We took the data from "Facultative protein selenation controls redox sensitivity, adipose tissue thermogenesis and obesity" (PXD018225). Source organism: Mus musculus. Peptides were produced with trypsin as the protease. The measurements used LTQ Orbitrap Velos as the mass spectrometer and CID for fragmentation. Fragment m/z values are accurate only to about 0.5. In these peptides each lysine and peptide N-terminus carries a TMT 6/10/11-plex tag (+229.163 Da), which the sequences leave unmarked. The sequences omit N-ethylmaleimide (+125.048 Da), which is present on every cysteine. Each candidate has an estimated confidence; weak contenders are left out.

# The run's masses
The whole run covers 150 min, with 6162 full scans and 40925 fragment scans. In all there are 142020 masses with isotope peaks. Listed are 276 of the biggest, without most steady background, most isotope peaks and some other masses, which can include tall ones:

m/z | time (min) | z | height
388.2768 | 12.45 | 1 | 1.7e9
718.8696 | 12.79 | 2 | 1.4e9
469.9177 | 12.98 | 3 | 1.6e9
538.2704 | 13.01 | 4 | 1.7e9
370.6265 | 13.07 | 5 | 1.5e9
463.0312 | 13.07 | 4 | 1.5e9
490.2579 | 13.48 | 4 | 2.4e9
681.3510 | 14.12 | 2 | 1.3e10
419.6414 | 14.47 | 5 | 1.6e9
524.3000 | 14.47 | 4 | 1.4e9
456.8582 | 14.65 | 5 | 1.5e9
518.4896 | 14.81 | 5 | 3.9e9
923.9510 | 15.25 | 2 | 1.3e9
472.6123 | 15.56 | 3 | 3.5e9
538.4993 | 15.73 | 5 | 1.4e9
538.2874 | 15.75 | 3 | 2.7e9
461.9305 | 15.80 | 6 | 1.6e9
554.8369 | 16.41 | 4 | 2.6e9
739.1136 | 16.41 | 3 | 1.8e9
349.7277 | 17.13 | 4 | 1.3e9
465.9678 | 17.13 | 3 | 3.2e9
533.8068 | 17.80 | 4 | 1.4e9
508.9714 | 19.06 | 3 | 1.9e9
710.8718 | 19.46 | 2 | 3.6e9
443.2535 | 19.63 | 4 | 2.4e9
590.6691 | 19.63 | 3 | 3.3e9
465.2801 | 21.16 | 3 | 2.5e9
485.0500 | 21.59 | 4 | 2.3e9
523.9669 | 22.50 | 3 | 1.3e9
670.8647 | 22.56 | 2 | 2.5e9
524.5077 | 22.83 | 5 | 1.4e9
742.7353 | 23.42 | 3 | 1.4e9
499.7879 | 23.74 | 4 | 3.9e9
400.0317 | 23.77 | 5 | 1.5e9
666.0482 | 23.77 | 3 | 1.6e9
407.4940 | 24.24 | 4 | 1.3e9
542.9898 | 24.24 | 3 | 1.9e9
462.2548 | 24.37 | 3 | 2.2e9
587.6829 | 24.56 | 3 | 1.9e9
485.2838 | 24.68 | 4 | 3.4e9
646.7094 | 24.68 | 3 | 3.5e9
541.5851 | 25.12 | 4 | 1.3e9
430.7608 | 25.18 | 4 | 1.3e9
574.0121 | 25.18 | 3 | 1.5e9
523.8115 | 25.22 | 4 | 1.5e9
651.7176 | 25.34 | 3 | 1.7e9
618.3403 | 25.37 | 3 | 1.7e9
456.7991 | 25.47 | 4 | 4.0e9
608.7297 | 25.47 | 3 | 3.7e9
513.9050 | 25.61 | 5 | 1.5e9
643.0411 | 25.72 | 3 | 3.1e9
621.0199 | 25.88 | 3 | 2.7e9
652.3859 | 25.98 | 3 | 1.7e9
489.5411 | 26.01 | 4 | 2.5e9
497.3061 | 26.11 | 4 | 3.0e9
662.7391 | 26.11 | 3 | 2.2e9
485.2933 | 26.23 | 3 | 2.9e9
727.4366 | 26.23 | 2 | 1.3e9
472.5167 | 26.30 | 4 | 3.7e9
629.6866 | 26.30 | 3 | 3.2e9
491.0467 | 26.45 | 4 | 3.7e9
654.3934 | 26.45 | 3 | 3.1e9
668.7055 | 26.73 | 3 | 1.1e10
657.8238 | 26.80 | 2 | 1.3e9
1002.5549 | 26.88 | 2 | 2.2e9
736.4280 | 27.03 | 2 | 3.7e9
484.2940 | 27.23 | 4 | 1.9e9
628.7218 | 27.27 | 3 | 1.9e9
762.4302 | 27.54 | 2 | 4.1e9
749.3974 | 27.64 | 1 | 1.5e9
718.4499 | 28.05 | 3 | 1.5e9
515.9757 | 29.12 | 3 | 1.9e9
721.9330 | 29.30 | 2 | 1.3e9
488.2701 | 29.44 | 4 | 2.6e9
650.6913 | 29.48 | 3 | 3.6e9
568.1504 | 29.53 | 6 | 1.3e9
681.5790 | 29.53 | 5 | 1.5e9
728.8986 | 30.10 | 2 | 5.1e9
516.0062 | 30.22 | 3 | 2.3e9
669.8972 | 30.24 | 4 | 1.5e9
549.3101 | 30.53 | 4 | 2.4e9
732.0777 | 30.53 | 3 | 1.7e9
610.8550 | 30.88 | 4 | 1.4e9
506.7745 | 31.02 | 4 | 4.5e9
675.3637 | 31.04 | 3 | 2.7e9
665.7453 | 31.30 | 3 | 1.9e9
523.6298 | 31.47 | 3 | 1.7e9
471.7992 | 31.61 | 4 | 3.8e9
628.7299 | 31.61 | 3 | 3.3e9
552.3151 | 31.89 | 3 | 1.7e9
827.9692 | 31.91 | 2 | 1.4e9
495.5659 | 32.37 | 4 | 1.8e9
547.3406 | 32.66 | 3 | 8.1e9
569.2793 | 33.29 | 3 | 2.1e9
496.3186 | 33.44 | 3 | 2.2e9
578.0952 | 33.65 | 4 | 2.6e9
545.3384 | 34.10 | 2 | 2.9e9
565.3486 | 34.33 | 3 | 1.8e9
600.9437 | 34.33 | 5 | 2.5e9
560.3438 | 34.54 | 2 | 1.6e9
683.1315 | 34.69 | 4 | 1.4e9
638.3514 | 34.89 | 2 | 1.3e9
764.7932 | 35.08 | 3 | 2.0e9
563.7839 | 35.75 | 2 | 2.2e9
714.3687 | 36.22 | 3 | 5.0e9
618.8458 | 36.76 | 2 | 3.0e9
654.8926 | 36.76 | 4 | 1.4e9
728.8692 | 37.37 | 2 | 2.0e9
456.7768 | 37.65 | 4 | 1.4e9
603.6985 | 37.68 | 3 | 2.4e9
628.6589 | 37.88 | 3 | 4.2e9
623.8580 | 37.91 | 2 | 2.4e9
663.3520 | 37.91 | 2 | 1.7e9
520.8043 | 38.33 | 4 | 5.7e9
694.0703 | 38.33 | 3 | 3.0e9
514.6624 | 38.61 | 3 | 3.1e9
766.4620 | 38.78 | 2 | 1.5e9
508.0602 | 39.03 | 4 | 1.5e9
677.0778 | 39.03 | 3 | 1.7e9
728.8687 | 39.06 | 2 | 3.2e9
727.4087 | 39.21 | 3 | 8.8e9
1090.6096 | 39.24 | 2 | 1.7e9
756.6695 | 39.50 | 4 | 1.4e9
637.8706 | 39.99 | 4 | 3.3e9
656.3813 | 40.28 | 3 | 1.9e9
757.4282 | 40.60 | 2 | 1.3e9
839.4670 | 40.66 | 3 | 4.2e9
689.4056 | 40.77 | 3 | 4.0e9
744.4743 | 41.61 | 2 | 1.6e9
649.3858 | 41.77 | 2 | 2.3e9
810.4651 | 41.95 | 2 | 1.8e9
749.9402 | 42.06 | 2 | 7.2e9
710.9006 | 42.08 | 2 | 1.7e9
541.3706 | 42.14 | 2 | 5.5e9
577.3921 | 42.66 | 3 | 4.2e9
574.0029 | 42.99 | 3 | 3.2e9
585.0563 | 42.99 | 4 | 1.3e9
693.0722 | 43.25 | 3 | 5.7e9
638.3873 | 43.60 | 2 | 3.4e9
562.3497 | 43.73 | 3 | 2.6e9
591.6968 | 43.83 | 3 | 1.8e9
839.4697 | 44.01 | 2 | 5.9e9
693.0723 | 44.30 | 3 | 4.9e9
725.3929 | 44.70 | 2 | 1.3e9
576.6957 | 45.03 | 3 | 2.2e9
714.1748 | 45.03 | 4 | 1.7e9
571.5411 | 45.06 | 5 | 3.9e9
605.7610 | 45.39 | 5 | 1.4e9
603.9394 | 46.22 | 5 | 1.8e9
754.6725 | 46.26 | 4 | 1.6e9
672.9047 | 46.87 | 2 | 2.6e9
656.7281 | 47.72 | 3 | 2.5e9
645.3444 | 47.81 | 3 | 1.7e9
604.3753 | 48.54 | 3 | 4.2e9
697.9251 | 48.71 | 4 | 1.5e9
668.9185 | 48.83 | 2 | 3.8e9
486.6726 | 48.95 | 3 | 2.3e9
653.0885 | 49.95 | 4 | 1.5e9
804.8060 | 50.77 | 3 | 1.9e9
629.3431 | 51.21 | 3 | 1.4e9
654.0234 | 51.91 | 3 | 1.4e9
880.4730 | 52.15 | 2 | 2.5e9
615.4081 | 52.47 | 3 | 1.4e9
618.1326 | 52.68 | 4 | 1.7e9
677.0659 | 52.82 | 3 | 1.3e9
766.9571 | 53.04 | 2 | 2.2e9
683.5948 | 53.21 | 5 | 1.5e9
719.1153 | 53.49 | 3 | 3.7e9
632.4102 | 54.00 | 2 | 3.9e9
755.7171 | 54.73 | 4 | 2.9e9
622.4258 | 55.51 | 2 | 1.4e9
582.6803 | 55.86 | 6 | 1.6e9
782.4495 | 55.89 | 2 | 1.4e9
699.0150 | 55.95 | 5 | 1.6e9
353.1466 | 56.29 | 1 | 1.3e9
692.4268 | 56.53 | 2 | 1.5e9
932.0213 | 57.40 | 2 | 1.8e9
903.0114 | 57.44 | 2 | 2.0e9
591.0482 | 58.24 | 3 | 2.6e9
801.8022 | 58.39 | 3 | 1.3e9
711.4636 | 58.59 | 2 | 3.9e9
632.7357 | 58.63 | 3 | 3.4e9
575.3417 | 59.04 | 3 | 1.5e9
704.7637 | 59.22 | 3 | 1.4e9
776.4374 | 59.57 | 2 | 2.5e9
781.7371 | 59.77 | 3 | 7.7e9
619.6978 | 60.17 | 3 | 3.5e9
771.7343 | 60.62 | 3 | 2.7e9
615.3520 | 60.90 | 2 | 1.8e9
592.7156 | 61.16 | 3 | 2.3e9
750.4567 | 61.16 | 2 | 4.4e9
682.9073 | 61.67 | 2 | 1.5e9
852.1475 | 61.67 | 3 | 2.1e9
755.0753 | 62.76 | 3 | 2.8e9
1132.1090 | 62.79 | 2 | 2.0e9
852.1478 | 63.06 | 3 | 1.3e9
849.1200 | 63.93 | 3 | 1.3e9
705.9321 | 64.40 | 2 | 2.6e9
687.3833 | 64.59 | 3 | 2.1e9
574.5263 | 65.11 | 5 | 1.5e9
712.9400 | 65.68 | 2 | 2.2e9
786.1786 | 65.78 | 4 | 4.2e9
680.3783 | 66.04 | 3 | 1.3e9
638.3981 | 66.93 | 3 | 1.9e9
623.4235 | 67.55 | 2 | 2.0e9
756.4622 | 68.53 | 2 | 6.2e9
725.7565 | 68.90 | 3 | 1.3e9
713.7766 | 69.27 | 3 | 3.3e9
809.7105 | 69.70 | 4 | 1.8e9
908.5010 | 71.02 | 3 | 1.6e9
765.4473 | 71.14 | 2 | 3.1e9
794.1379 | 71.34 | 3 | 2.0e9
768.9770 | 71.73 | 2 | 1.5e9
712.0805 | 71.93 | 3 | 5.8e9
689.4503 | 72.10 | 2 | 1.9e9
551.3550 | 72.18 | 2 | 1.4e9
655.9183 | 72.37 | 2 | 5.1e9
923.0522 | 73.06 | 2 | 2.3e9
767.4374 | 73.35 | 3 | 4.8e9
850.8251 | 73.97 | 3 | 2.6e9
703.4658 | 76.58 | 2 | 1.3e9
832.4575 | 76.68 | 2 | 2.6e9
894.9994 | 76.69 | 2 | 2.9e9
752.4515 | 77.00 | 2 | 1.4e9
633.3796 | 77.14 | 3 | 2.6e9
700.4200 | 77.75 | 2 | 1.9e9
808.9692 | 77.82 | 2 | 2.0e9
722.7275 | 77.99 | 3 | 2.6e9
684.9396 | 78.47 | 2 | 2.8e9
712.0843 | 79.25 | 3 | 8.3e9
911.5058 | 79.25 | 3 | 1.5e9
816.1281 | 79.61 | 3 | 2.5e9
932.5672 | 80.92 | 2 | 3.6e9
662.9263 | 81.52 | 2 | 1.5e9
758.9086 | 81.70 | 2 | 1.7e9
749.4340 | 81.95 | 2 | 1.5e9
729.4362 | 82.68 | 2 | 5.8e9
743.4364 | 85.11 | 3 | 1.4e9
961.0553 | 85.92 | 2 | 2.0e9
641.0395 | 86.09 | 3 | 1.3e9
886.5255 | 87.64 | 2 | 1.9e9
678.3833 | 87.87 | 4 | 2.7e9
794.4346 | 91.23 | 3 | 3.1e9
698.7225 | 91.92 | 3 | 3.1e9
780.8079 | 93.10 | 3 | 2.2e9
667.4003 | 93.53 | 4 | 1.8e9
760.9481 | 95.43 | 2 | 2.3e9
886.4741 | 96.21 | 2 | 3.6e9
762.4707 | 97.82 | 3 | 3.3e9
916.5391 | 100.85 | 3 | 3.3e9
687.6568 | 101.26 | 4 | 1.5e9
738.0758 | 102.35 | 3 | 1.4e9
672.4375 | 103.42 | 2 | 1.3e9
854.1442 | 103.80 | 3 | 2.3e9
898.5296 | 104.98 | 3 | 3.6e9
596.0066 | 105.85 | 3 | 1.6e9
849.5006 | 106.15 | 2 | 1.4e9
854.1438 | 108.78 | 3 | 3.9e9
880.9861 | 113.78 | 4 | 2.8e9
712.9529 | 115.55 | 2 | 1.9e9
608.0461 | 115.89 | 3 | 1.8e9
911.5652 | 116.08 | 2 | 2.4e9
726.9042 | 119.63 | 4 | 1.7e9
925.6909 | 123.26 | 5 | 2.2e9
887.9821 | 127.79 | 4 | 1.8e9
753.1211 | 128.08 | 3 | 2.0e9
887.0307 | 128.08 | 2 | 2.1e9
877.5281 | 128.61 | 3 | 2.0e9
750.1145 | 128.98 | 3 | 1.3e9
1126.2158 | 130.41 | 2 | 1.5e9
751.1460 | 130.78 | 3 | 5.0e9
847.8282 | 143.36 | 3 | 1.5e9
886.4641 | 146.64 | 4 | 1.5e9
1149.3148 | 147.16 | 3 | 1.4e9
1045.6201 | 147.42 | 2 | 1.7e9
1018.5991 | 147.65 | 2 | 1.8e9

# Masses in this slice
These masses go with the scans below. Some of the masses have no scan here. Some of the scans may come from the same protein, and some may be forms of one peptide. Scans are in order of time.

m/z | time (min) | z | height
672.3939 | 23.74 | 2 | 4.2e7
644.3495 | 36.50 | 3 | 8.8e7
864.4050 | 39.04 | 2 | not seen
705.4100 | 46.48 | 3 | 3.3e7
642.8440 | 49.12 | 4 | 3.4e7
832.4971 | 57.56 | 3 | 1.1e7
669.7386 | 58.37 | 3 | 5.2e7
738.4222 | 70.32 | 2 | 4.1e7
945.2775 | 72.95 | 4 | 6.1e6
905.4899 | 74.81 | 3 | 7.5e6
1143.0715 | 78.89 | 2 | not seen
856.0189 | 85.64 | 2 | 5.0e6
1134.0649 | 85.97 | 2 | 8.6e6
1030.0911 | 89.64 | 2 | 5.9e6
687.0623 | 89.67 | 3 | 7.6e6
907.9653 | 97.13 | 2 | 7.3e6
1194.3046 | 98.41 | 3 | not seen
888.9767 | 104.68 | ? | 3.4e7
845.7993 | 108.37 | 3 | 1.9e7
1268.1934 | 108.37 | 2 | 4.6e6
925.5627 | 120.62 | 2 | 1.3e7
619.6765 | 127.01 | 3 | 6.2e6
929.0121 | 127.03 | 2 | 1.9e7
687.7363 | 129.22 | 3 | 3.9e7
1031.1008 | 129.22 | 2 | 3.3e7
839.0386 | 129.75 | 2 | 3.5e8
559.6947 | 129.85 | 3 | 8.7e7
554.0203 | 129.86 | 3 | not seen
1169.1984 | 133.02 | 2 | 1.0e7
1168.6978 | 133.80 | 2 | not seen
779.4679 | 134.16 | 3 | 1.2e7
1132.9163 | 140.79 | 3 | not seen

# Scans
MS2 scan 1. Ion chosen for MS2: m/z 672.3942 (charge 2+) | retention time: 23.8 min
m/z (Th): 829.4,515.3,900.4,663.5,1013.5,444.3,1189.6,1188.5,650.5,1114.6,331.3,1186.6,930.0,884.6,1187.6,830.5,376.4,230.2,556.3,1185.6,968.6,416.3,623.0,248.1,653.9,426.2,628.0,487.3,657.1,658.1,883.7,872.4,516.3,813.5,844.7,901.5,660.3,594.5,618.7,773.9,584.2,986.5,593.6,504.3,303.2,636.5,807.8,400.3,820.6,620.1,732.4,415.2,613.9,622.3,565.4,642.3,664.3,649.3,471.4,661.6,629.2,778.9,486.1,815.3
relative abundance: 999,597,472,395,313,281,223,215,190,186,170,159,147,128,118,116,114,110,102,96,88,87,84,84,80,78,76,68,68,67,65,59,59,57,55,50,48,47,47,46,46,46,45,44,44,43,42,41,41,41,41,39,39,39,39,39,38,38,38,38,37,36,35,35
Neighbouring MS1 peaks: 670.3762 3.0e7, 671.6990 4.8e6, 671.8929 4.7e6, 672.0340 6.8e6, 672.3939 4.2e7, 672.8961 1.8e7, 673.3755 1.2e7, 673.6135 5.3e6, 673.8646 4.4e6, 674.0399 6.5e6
Assignments: y1 (376.4); y2 (504.3); y3 (732.4); y4 (829.4); y4(2+) (415.2); y5 (900.4); y6 (1013.5); b1 (331.3); b2 (444.3); b3 (515.3); b6 (968.6); b2-H2O (426.2); b4-H2O (594.5); a1 (303.2); a2 (416.3); p-H2O(2+) (663.5); b3+i (516.3); y4+i (830.5); y5+i (901.5)
Assignment: TIAPCQK [99%]
Source protein: Stress-70 protein, mitochondrial (Hspa9, P38647)

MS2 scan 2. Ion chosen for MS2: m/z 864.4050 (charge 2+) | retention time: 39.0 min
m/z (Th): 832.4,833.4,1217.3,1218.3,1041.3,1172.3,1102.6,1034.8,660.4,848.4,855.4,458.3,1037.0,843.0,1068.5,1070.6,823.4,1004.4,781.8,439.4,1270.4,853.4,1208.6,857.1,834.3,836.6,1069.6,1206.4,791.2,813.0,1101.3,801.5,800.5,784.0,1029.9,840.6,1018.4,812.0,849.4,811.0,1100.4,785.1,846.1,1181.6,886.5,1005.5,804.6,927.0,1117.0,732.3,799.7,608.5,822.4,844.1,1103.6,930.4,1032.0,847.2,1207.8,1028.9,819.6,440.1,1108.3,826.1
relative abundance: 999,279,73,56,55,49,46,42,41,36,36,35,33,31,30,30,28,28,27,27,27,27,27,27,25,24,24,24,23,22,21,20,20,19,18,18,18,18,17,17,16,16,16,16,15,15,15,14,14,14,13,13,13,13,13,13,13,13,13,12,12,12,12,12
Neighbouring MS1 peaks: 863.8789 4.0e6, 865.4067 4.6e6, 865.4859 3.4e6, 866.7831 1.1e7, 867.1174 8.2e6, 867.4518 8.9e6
Assignments: y8 (1068.5); y10 (1270.4); b2 (458.3); b4 (660.4); b7 (1041.3); p-H2O(2+) (855.4); y8+i (1069.6)
Assignment: LDSDM[Oxidation]SFCANVR [90%]
Source protein: Procollagen-lysine,2-oxoglutarate 5-dioxygenase 1 (Plod1, Q9R0E2)

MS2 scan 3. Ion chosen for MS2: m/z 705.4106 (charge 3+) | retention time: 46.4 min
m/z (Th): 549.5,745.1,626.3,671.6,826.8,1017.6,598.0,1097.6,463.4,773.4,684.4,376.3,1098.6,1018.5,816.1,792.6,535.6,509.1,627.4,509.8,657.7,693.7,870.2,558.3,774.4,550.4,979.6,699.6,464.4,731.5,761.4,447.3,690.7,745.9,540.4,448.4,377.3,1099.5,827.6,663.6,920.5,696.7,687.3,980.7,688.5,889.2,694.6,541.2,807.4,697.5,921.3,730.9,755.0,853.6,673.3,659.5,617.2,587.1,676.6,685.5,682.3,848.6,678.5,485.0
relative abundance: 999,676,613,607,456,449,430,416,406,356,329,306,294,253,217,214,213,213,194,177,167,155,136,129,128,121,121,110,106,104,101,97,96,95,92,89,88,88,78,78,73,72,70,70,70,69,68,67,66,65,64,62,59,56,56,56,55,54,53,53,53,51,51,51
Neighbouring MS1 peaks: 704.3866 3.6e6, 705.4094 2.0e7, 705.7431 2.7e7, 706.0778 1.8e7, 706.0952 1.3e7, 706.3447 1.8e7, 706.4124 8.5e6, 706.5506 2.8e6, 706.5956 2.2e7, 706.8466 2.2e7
Assignments: y1 (376.3); y2 (463.4); y3 (626.3); y4 (773.4); y5 (920.5); y6 (1017.6); b7(2+) (485.0); b8 (1097.6); b8(2+) (549.5); b9(2+) (598.0); b10(2+) (671.6); b11(2+) (745.1); b12(2+) (826.8); b13(2+) (870.2); y12-H2O(2+) (807.4); b8-H2O(2+) (540.4); p-H2O(3+) (699.6); y1+i (377.3); y2+i (464.4); y3+i (627.4); y4+i (774.4); y6+i (1018.5); b8+i (1098.6)
Assignment: RPVVISSEPFFYSK [99%]
Source protein: Next to BRCA1 gene 1 protein (Nbr1, P97432)

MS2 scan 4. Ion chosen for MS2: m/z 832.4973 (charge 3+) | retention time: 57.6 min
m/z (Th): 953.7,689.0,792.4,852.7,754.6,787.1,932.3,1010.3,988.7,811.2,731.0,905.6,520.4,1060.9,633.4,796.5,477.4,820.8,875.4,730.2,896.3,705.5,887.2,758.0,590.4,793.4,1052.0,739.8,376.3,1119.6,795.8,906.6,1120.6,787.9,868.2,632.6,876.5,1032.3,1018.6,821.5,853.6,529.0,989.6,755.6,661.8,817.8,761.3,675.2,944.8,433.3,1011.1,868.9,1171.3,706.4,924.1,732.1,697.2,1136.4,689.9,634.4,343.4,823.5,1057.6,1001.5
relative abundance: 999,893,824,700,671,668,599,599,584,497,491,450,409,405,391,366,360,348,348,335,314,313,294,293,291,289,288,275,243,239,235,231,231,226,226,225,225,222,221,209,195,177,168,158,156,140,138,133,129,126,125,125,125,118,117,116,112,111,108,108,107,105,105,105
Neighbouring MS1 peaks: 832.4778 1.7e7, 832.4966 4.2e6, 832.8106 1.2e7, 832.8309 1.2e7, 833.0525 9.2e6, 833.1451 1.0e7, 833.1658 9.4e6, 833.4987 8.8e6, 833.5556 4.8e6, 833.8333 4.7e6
Assignments: y1 (376.3); y2 (433.3); y3 (520.4); y4 (633.4); y5 (761.3); y6 (875.4); b1 (343.4); b4 (944.8); b8(2+) (661.8); b10(2+) (754.6); b11(2+) (811.2); b12(2+) (868.2); b13(2+) (932.3); b15(2+) (1032.3); b16(2+) (1060.9); y7 or b14(2+) (988.7); y4+i (634.4); y6+i (876.5)
Assignment: LKPFFGSSANINQISGK [99%]
Source protein: Oxysterol-binding protein-related protein 5 (Osbpl5, Q9ER64)

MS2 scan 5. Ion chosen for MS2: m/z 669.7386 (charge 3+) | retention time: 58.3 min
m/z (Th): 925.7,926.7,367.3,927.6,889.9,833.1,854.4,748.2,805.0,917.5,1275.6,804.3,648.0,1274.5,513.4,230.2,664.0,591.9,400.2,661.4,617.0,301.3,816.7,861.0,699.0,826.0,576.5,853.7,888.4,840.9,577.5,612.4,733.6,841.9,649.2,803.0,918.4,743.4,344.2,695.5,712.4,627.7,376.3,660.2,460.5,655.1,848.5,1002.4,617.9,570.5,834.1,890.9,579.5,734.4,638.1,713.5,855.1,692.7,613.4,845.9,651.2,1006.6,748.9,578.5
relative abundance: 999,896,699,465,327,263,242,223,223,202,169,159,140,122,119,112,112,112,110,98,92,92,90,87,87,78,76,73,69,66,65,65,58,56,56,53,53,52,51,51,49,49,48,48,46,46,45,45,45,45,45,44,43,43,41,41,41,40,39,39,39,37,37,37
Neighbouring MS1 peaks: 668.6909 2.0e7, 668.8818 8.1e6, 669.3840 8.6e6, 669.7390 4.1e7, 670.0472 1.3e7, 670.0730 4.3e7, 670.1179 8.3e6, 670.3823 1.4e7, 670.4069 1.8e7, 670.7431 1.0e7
Assignments: y1 (376.3); y2 (733.6); y2(2+) (367.3); y3 (848.5); y4(2+) (460.5); y5 (1006.6); y8(2+) (748.2); y9(2+) (804.3); y10(2+) (854.4); b1 (301.3); b2 (400.2); b3 (513.4); b4 (660.2); b5 (888.4); b9 (1274.5); b9(2+) (638.1); b10(2+) (816.7); p-H2O(3+) (664.0)
Assignment: AVIFCLSADKK [99%]
Source protein: Destrin (Dstn, Q9R0P5)

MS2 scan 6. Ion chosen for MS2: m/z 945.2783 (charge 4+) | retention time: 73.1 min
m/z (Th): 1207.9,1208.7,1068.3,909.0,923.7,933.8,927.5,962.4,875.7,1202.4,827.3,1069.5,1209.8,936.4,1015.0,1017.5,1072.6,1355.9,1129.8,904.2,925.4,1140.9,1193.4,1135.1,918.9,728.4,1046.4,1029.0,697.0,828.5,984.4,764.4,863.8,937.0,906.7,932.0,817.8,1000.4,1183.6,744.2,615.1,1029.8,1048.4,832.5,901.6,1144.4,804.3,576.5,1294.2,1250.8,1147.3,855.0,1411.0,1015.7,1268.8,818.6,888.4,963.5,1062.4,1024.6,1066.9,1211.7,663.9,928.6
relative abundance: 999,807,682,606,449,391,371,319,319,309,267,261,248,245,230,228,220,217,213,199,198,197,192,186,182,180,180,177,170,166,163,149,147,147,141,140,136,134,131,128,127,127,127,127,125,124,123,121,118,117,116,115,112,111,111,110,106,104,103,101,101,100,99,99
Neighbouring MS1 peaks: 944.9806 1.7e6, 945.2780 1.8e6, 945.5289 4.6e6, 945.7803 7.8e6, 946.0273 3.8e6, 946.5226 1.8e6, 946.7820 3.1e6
Assignments: y3 (576.5); y8(2+) (697.0); y15(2+) (1211.7); y17(2+) (1268.8); y19(2+) (1355.9); b4 (728.4); b16(2+) (1072.6); b19(2+) (1250.8); b5 or y16(3+) (827.3); b23(3+) or b7 (1068.3)
Assignment: EQQIVIQSSGGLSKDDIENMVKN[Deamidated]AEK [90%]; alternatively EQQIVIQSSGGLSKDDIEN[Deamidated]MVKNAEK [5%]
Source protein: Stress-70 protein, mitochondrial (Hspa9, P38647)

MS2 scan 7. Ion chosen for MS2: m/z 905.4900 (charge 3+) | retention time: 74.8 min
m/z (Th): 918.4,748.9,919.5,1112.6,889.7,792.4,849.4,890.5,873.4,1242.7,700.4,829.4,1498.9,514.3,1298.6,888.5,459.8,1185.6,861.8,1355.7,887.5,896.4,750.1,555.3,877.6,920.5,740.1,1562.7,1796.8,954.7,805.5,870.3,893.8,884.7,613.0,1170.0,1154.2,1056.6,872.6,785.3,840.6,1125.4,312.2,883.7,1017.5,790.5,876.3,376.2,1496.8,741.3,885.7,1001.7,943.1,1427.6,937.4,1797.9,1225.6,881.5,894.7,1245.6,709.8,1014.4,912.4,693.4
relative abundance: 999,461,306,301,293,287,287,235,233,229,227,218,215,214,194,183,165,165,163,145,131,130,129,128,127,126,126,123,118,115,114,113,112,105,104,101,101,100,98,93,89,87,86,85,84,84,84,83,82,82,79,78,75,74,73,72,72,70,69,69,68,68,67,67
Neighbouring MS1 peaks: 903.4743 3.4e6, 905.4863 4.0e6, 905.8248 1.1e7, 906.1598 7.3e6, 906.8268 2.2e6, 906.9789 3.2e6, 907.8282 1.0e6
Assignments: y1 (376.2); y4 (693.4); y6 (918.4); y6(2+) (459.8); y7 (1017.5); y9 (1245.6); y20(2+) (1185.6); b3 (555.3); b5 (785.3); b8 (1056.6); b10 (1242.7); b11 (1355.7); b13(2+) (792.4); b14(2+) (849.4); b15 (1796.8); b20(2+) (1170.0); y14-H2O(2+) (877.6); b10-H2O(2+) (613.0); b14-H2O(2+) (840.6); y6+i (919.5); b15+i (1797.9)
Assignment: DLPTETGLSVINNNVPQADMK [99%]
Source protein: A-kinase anchor protein 13 (Akap13, E9Q394)

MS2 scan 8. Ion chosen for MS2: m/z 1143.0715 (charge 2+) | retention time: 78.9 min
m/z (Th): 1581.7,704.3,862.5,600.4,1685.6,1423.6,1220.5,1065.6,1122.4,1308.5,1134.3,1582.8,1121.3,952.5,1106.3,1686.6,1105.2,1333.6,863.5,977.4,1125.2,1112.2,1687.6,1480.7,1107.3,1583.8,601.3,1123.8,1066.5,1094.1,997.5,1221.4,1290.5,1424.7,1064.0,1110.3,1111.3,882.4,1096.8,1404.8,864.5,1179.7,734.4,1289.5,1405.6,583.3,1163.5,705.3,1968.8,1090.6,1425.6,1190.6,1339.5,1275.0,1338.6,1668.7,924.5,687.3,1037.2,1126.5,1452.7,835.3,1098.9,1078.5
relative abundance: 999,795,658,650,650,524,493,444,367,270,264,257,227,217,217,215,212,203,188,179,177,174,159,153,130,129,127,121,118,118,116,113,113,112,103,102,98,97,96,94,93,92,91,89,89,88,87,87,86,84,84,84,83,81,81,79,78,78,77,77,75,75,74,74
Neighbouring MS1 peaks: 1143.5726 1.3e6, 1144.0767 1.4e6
Assignments: y5 (600.4); y7 (862.5); y8 (977.4); y9 (1106.3); y10 (1163.5); y11 (1220.5); y12 (1333.6); y13 (1480.7); y14 (1581.7); y18 (1968.8); b5 (704.3); b7 (952.5); b8 (1065.6); b9 (1122.4); b10 (1179.7); b11 (1308.5); b12 (1423.6); b14 (1685.6); y5-NH3 (583.3); b5-NH3 (687.3); b11-H2O (1290.5); b14-NH3 (1668.7); a7 (924.5); a8 (1037.2); p-H2O(2+) (1134.3); y5+i (601.3); b5+i (705.3); y7+i (863.5); b8+i (1066.5); y9+i (1107.3); y11+i (1221.4); b12+i (1424.7); y14+i (1582.8); b14+i (1686.6)
Assignment: STNGDTFLGGEDFDQALLR [99%]
Source protein: Stress-70 protein, mitochondrial (Hspa9, P38647)

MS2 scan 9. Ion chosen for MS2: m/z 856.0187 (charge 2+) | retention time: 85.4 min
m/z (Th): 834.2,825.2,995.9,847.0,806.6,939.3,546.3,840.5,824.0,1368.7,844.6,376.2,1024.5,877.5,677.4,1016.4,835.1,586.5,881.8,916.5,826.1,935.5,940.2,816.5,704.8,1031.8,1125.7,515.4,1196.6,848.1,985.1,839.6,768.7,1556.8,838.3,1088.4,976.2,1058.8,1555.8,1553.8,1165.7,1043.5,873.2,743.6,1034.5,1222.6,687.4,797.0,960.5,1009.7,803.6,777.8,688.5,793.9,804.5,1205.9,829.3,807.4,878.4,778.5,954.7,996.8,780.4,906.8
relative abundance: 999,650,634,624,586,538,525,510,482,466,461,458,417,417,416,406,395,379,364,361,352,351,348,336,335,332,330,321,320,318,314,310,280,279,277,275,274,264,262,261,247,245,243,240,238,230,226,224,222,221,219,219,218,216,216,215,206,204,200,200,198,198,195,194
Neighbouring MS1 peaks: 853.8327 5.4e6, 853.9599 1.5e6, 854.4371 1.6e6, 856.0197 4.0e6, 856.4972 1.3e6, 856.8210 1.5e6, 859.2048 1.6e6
Assignments: y1 (376.2); y3 (546.3); y4 (677.4); y6 (877.5); y7 (1024.5); y8 (1125.7); y9 (1196.6); y11 (1368.7); b3 (515.4); b4 (586.5); b5 (687.4); b7 (935.5); b8 (1034.5); b9 (1165.7); b10 (1222.6); p-H2O(2+) (847.0); y6+i (878.4)
Assignment: LTAATFTVMGLK [99%]
Source protein: Peroxisomal membrane protein PMP34 (Slc25a17, O70579)

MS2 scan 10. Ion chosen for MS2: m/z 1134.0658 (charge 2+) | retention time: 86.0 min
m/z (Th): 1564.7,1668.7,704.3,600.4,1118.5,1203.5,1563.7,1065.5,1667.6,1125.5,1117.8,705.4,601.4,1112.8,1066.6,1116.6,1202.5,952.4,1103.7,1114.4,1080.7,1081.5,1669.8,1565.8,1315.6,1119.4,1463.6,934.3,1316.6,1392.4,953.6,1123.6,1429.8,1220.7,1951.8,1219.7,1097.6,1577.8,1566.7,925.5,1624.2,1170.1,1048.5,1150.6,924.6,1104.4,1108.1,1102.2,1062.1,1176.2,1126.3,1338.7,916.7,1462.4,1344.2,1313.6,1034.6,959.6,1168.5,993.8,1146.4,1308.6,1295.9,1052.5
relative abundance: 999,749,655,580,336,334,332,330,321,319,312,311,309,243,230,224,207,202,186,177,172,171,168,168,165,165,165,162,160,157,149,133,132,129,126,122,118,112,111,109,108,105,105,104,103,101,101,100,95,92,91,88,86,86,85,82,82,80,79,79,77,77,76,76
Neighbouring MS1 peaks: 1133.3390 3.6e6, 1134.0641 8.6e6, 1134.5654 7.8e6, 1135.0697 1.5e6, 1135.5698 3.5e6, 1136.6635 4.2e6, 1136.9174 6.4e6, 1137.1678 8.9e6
Assignments: y5 (600.4); y8 (959.6); y11 (1202.5); y12 (1315.6); y14 (1563.7); y17(2+) (925.5); b5 (704.3); b7 (952.4); b8 (1065.5); b11 (1308.6); b14 (1667.6); b7-H2O (934.3); b8-NH3 (1048.5); b9-H2O (1104.4); b5+i (705.4); b7+i (953.6); b8+i (1066.6); y12+i (1316.6)
Assignment: STNGDTFLGGED[Dehydrated]FDQALLR [20%]; alternatively STNGDTFLGGEDFD[Dehydrated]QALLR [20%]
Source protein: Stress-70 protein, mitochondrial (Hspa9, P38647), if the peptide is right

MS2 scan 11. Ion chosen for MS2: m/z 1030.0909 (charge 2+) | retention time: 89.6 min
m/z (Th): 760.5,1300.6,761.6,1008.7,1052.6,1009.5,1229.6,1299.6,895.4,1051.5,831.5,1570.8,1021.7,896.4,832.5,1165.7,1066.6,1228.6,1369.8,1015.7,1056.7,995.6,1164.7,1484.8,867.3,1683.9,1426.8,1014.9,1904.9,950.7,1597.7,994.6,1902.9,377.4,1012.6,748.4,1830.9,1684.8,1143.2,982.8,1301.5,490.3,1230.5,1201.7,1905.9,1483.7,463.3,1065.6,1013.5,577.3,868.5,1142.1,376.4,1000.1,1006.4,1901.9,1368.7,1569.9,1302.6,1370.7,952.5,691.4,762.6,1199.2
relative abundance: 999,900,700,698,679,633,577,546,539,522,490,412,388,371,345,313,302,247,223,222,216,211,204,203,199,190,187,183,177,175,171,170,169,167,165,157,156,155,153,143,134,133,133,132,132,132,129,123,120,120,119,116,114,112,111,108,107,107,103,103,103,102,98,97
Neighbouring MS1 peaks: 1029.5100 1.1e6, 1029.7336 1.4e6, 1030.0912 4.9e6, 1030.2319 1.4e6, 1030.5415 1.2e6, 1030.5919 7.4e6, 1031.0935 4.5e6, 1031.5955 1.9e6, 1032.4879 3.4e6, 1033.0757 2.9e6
Assignments: y1 (376.4); y2 (463.3); y5 (760.5); y6 (831.5); y7 (994.6); y8 (1051.5); y9 (1164.7); y11 (1368.7); y14 (1569.9); b1 (377.4); b2 (490.3); b5 (691.4); b6 (748.4); b7 (895.4); b8 (1008.7); b9 (1065.6); b10 (1228.6); b11 (1299.6); b13 (1483.7); b15 (1683.9); a7 (867.3); b7+i (896.4); b15+i (1684.8)
Assignment: FLGSGGFIGYAPSLSK [99%]
Source protein: Procollagen-lysine,2-oxoglutarate 5-dioxygenase 1 (Plod1, Q9R0E2)

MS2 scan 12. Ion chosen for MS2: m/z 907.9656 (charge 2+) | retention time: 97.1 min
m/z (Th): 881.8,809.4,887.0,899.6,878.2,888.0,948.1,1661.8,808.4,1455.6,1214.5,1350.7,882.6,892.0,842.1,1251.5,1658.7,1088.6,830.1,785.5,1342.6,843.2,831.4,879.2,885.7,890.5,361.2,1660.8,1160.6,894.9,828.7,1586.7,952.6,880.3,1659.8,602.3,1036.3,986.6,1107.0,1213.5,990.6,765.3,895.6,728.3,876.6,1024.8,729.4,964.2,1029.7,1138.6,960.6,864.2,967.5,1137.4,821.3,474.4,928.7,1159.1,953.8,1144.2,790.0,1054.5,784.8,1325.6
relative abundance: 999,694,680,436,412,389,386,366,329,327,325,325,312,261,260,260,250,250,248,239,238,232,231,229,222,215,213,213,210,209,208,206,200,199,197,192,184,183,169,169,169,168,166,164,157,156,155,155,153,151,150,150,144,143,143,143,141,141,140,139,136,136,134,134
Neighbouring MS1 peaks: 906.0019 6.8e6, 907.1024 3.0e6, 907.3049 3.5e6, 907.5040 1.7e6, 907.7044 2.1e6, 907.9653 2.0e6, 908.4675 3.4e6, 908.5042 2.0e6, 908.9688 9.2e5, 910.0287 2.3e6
Assignments: y7 (765.3); y8 (928.7); y10 (1213.5); b1 (361.2); b2 (474.4); b3 (602.3); b7 (1137.4); y9-H2O (967.5)
Assignment: MLQCGYSIVFGSR [90%]
Source protein: Metalloreductase STEAP4 (Steap4, Q923B6)

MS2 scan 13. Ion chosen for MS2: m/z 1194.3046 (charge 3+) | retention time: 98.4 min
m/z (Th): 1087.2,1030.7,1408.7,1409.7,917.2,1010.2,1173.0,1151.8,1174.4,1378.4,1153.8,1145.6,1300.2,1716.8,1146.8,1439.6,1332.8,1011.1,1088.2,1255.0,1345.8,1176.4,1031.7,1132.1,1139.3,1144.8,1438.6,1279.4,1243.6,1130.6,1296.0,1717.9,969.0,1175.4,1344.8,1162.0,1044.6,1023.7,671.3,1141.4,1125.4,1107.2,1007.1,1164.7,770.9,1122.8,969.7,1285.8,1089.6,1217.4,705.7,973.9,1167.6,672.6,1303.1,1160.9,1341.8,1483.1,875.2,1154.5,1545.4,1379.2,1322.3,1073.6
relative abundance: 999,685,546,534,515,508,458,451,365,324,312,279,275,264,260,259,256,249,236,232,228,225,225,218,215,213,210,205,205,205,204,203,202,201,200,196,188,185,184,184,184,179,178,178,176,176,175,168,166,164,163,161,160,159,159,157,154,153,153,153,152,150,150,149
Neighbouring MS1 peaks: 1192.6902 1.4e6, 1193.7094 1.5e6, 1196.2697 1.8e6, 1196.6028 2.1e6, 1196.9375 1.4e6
Assignments: y11 (1408.7); y14(2+) (875.2); b12(2+) (917.2); b14(2+) (1030.7); b15(2+) (1087.2); b17(2+) (1217.4); b22(2+) (1483.1); y5-NH3 (671.3); y9-H2O (1130.6); b13(2+) or y16-H2O(2+) (973.9); y11+i (1409.7)
Assignment: AKCELSSSVQTDINLPYLTMDASGPK [90%]
Source protein: Stress-70 protein, mitochondrial (Hspa9, P38647)

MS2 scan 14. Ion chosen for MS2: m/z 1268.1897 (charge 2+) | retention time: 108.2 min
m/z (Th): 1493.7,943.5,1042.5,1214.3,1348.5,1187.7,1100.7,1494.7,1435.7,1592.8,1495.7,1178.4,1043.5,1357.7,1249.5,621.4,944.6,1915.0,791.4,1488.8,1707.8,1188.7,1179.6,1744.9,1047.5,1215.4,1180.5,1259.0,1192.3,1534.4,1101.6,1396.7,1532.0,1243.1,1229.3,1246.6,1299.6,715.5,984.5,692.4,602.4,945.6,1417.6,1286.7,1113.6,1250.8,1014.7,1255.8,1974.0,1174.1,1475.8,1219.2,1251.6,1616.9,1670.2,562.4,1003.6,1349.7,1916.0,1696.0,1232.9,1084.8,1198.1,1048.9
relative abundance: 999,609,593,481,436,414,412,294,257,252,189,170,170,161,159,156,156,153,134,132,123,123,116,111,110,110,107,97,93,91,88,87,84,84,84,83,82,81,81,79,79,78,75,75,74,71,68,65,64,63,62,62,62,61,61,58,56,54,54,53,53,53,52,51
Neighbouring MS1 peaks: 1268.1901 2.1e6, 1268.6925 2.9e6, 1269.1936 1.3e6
Assignments: y2 (562.4); y7 (1003.6); y8 (1100.7); y9 (1187.7); y10 (1286.7); y11 (1357.7); y12 (1488.8); y13 (1616.9); y14 (1744.9); y16 (1915.0); b3 (621.4); b4 (692.4); b5 (791.4); b7 (1047.5); b8 (1178.4); b9 (1249.5); b10 (1348.5); b11 (1435.7); b17 (1974.0); b11-H2O (1417.6); p-H2O(2+) (1259.0); y8+i (1101.6); b8+i (1179.6); y9+i (1188.7); b10+i (1349.7); y16+i (1916.0)
Assignment: FEDAVQQMAVSPSGALLWK [99%]
Source protein: MKIAA0297 protein (Tecpr2, Q6ZQE1)

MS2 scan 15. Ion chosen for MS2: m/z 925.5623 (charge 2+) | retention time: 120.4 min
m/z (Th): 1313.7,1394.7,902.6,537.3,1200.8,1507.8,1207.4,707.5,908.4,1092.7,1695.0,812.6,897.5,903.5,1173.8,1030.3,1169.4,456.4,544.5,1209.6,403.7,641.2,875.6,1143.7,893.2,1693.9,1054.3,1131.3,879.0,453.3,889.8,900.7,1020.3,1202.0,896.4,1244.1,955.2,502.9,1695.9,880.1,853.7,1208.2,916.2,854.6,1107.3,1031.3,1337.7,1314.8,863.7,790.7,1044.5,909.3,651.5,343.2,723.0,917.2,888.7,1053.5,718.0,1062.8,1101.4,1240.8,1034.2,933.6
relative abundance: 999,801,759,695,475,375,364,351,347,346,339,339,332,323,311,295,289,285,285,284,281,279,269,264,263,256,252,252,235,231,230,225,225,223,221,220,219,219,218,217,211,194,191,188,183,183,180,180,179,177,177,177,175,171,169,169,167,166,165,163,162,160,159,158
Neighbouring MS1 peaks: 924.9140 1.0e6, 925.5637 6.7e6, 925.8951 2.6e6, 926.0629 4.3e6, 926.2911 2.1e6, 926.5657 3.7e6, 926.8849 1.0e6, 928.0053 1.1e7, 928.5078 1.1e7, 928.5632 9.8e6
Assignments: y5 (537.3); y7 (707.5); y9 (933.6); y11 (1209.6); y12 (1337.7); y13 (1394.7); y14 (1507.8); b2 (456.4); b4 (641.2); b8 (1143.7); b9 (1200.8); b10 (1313.7); y10-H2O (1044.5); b1 or y3 (343.2); b9+i (1202.0); b10+i (1314.8)
Assignment: LLGQFT[Formyl]LIGIPPAPR [90%]
Source protein: Stress-70 protein, mitochondrial (Hspa9, P38647)

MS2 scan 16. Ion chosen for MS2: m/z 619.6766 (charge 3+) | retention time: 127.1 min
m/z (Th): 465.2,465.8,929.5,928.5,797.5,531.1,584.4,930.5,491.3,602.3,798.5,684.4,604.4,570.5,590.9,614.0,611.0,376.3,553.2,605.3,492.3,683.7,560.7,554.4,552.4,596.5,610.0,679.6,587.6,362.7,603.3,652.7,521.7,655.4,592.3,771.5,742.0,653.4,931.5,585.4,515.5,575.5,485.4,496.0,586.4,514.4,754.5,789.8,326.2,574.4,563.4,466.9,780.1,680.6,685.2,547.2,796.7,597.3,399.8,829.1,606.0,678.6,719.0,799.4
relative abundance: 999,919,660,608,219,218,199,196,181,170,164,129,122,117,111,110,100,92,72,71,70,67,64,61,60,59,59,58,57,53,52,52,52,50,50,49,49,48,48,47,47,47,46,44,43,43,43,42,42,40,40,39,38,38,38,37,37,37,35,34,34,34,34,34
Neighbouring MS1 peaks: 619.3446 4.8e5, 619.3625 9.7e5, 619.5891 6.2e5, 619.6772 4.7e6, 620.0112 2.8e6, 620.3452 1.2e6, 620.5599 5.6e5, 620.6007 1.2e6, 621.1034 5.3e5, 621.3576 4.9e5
Assignments: y1 (376.3); y2 (491.3); y3 (604.4); y5 (929.5); y6(2+) (531.1); b3 (684.4); b4 (797.5); b5 (928.5); y5(2+) or b5(2+) (465.2); p-H2O(3+) (614.0); y2+i (492.3); y5+i (930.5)
Assignment: CILIMPCIDK [85%]
Source protein: Metalloreductase STEAP4 (Steap4, Q923B6)

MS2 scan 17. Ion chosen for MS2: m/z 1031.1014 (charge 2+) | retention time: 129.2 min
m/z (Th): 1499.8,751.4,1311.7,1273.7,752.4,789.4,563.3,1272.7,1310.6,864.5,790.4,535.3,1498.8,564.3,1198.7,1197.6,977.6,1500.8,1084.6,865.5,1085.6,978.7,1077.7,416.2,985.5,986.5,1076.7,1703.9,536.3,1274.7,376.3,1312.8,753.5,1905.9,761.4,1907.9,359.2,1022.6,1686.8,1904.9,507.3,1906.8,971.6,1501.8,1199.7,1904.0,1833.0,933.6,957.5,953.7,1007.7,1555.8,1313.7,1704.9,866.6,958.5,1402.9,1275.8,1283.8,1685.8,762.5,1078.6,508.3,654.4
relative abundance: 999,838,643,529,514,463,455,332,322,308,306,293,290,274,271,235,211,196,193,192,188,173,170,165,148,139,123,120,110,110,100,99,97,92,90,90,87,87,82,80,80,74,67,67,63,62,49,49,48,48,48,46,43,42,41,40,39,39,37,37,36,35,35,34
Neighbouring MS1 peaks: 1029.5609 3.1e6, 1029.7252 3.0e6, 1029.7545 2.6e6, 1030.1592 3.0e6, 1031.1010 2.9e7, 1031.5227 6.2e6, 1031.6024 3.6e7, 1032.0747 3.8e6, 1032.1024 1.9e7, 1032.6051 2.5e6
Assignments: y1 (376.3); y2 (507.3); y3 (654.4); y4 (751.4); y5 (864.5); y6 (977.6); y7 (1076.7); y9 (1272.7); y11 (1498.8); b1 (359.2); b2 (416.2); b3 (563.3); b5 (789.4); b7 (985.5); b8 (1084.6); b9 (1197.6); b10 (1310.6); b13 (1685.8); a3 (535.3); a5 (761.4); a7 (957.5); y2+i (508.3); y4+i (752.4); b5+i (790.4); y5+i (865.5)
Assignment: EGFPEPVVILPFMK [99%]
Source protein: Tyrosine-protein kinase receptor UFO (Axl, Q00993)

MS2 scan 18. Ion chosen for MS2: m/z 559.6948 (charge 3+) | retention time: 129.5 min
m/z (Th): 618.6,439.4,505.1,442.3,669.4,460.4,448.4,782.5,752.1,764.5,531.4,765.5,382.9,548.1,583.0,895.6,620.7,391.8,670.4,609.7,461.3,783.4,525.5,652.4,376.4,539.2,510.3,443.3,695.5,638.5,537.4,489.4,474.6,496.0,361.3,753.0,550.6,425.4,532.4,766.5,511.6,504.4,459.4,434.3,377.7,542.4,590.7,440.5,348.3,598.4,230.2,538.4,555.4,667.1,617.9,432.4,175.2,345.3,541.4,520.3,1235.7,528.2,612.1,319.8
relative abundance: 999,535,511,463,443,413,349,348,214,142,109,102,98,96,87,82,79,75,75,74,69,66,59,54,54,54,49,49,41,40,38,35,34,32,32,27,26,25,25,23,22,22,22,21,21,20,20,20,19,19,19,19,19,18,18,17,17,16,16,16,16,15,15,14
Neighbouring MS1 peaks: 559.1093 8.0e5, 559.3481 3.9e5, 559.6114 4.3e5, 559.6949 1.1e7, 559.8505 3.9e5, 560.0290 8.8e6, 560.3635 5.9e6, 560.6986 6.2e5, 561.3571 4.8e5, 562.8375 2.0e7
Assignments: y1 (175.2); y3 (345.3); y4 (442.3); y5 (555.4); y6 (669.4); b3 (525.5); b4 (638.5); b8(2+) (505.1); b10(2+) (618.6); b13(2+) (752.1); y5-H2O (537.4); y6-NH3 (652.4); b6-H2O (764.5); b7-H2O(2+) (439.4); b8-H2O(2+) (496.0); y7-H2O(2+) or b6-H2O(2+) (382.9); y8(2+) or b7(2+) (448.4); y7 or b6 (782.5); y8 or b7 (895.6); y4+i (443.3); y6+i (670.4)
Assignment: VPVLGSLLNLPGIR [99%]
Source protein: Vesicle transport protein GOT1B (Golt1b, Q9CR60)

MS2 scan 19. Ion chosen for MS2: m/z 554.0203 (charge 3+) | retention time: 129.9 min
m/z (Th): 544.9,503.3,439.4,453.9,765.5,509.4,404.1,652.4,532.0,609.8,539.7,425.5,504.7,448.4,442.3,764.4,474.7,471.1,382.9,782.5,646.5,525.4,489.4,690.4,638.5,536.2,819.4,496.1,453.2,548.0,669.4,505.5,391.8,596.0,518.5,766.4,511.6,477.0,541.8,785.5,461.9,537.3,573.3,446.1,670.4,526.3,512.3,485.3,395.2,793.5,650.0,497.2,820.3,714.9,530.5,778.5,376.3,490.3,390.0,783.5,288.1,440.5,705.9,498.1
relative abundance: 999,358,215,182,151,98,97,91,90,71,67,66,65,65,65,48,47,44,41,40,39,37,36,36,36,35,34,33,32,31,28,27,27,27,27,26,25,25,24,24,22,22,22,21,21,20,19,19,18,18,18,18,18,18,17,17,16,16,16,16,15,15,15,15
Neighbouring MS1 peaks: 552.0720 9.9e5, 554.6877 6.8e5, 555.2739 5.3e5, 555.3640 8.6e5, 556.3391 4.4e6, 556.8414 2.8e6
Assignments: none made
Assignment: no confident match

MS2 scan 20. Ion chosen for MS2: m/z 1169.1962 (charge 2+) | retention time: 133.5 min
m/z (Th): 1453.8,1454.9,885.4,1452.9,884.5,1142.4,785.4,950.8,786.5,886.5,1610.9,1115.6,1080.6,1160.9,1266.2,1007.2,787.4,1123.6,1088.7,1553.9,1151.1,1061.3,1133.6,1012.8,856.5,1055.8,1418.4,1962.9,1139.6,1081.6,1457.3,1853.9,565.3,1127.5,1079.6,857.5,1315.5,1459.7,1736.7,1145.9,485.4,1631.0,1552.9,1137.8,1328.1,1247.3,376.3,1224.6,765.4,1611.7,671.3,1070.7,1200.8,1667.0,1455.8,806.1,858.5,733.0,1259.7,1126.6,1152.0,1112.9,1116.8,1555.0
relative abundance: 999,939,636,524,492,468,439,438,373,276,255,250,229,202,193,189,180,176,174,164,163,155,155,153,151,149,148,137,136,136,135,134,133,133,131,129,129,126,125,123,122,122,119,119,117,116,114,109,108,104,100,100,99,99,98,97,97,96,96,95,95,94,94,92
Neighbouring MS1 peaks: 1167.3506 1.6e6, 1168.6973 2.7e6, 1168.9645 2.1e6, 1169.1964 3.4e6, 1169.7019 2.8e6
Assignments: y1 (376.3); y4 (765.4); y7 (1080.6); y10 (1453.8); y11 (1552.9); y12 (1667.0); b3 (485.4); b4 (671.3); b5 (785.4); b6 (884.5); b11 (1459.7); b8-H2O (1126.6); b8-NH3 (1127.5); a6 (856.5); y7+i (1081.6); y10+i (1454.9)
Assignment: VGVWNVPYISN[Deamidated]IYLIK [45%]; alternatively VGVWN[Deamidated]VPYISNIYLIK [25%]; alternatively VGVWNVPYISNIYLIK selected as M+1 [10%]
Source protein: Procollagen-lysine,2-oxoglutarate 5-dioxygenase 1 (Plod1, Q9R0E2), if the peptide is right

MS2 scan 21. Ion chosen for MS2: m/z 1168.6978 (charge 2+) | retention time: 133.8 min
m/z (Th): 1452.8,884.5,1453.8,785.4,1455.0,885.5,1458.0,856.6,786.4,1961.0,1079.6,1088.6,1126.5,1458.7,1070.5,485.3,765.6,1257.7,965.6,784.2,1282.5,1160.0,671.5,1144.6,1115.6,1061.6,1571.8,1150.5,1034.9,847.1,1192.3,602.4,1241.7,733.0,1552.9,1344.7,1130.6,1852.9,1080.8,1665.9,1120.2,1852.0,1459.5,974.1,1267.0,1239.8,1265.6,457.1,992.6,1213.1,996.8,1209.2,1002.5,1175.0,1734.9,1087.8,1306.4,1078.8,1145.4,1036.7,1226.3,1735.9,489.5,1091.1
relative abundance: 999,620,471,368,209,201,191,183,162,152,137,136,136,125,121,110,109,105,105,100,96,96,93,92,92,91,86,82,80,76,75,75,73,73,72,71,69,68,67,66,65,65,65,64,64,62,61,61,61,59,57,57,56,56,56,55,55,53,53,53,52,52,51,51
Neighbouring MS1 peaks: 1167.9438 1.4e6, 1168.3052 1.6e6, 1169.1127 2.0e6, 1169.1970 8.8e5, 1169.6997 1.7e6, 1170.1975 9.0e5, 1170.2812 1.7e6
Assignments: y2 (489.5); y3 (602.4); y4 (765.6); y6 (992.6); y7 (1079.6); y10 (1452.8); y12 (1665.9); y13 (1852.0); b3 (485.3); b4 (671.5); b5 (785.4); b6 (884.5); b8 (1144.6); b9 (1257.7); b10 (1344.7); b11 (1458.7); b12 (1571.8); b13 (1734.9); b15 (1961.0); y7-H2O (1061.6); b8-H2O (1126.5); b9-H2O (1239.8); a6 (856.6); p-H2O(2+) (1160.0); b5+i (786.4); b6+i (885.5); y7+i (1080.8); b8+i (1145.4); y10+i (1453.8); b11+i (1459.5); b13+i (1735.9); y13+i (1852.9)
Assignment: VGVWNVPYISNIYLIK [99%]
Source protein: Procollagen-lysine,2-oxoglutarate 5-dioxygenase 1 (Plod1, Q9R0E2)

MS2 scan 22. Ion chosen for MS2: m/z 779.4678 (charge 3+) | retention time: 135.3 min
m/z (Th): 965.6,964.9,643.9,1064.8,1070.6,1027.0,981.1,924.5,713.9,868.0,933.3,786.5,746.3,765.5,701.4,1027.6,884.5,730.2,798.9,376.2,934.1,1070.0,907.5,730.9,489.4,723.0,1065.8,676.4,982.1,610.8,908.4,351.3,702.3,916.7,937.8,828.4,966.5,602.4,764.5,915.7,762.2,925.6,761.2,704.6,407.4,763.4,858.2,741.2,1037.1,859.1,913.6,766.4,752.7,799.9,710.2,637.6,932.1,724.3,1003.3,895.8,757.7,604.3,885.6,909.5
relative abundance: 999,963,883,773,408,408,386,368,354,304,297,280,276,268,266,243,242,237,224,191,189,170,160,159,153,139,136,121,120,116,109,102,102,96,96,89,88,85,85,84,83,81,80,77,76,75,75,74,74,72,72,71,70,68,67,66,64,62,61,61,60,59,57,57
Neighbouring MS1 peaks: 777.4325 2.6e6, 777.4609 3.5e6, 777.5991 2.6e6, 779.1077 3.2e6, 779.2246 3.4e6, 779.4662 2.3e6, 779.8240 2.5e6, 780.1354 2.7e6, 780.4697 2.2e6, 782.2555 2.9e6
The same neutral mass as scan 21, at another charge, but 2 min later. Recurring here: scan 21's b6, y2, y3 and y4.
Assignments: y1 (376.2); y2 (489.4); y3 (602.4); y4 (765.5); b6 (884.5); b11(2+) (730.2); b12(2+) (786.5); b13(2+) (868.0); b14(2+) (924.5); b15(2+) (981.1); b14-H2O(2+) (915.7); y4+i (766.4); b6+i (885.6)
Assignment: VGVWNVPYISNIYLIK [90%]
Source protein: Procollagen-lysine,2-oxoglutarate 5-dioxygenase 1 (Plod1, Q9R0E2)

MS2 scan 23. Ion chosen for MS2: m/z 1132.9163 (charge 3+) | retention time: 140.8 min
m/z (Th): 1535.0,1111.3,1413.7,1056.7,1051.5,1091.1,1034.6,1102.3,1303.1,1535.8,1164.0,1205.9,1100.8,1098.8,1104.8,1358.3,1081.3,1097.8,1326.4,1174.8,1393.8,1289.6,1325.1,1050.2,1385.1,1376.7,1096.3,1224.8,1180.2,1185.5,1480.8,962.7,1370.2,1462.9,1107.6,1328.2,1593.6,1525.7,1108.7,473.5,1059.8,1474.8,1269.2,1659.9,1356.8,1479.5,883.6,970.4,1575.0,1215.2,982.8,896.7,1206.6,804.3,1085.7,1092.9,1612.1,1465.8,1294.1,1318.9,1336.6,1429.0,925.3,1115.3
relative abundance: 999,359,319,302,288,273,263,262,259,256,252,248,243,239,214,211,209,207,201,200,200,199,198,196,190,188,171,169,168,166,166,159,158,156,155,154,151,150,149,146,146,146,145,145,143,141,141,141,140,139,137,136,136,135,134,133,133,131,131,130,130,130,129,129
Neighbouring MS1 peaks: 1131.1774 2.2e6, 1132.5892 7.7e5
Assignments: y14 (1480.8); y21(2+) (1091.1); y26(2+) (1356.8); y27(2+) (1385.1); b9 (1085.7); b20(2+) (1104.8); b28(2+) (1525.7)
Assignment: LGLLGALM[Oxidation]AEDGMRGSPPVPSGPPMEEDGLR selected as M+2 [20%]; alternatively ENKGSIDPYVYLPFGNGPRNCLGM[Oxidation]R [15%]; alternatively LGLLGALMAEDGMRGSPPVPSGPPM[Oxidation]EEDGLR selected as M+2 [5%]
Source protein: Sentrin-specific protease 3 (Senp3, Q9EP97), if the peptide is right

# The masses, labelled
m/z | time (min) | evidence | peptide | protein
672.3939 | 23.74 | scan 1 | TIAPCQK | Hspa9
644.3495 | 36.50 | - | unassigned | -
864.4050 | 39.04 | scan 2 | LDSDM[Oxidation]SFCANVR | Plod1
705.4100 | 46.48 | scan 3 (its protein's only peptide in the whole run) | RPVVISSEPFFYSK | Nbr1 (rests on one peptide)
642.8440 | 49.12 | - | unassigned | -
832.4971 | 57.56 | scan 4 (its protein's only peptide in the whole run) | LKPFFGSSANINQISGK | Osbpl5 (rests on one peptide)
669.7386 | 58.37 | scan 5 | AVIFCLSADKK | Dstn
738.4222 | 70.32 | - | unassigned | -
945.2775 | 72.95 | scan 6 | EQQIVIQSSGGLSKDDIENMVKN[Deamidated]AEK (site uncertain) | Hspa9
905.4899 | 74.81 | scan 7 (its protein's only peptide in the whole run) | DLPTETGLSVINNNVPQADMK | Akap13 (rests on one peptide)
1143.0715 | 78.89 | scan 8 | STNGDTFLGGEDFDQALLR | Hspa9
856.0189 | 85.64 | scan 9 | LTAATFTVMGLK | Slc25a17
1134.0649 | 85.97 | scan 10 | STNGDTFLGGED[Dehydrated]FDQALLR (only a guess) | Hspa9, if the peptide is right
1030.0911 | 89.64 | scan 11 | FLGSGGFIGYAPSLSK | Plod1
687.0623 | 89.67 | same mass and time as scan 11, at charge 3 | FLGSGGFIGYAPSLSK | Plod1
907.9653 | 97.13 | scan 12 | MLQCGYSIVFGSR | Steap4
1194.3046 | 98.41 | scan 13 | AKCELSSSVQTDINLPYLTMDASGPK | Hspa9
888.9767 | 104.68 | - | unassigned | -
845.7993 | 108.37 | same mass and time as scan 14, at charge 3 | FEDAVQQMAVSPSGALLWK | Tecpr2
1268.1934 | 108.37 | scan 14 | FEDAVQQMAVSPSGALLWK | Tecpr2
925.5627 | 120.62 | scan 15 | LLGQFT[Formyl]LIGIPPAPR | Hspa9
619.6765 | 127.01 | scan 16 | CILIMPCIDK | Steap4
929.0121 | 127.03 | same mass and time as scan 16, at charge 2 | CILIMPCIDK | Steap4
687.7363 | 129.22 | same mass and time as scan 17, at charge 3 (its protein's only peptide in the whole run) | EGFPEPVVILPFMK | Axl (rests on one peptide)
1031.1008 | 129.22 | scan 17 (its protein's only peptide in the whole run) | EGFPEPVVILPFMK | Axl (rests on one peptide)
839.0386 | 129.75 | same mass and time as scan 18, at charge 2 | VPVLGSLLNLPGIR | Golt1b
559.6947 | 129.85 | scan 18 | VPVLGSLLNLPGIR | Golt1b
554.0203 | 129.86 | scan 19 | unassigned | -
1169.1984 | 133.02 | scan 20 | VGVWNVPYISN[Deamidated]IYLIK (only a guess) | Plod1, if the peptide is right
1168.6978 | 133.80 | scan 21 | VGVWNVPYISNIYLIK | Plod1
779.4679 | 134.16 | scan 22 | VGVWNVPYISNIYLIK | Plod1
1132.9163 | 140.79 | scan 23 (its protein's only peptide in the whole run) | LGLLGALM[Oxidation]AEDGMRGSPPVPSGPPMEEDGLR selected as M+2 (only a guess) | Senp3, if the peptide is right (rests on one peptide)

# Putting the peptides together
- Scans 1, 6, 8, 13 and 15: 5 peptides of Stress-70 protein, mitochondrial (Hspa9, P38647). These scans cover residues 266-284, 315-340, 362-368, 499-513 and 542-567 of its 679 residues. Scan 10 may belong here too.
- Scans 2, 11, 21 and 22: 3 peptides of Procollagen-lysine,2-oxoglutarate 5-dioxygenase 1 (Plod1, Q9R0E2). These scans cover residues 152-167, 444-459 and 478-489 of its 728 residues. Scan 20 may belong here too.
- Scans 12 and 16: 2 peptides of Metalloreductase STEAP4 (Steap4, Q923B6). These scans cover residues 38-50 and 435-444 of its 470 residues.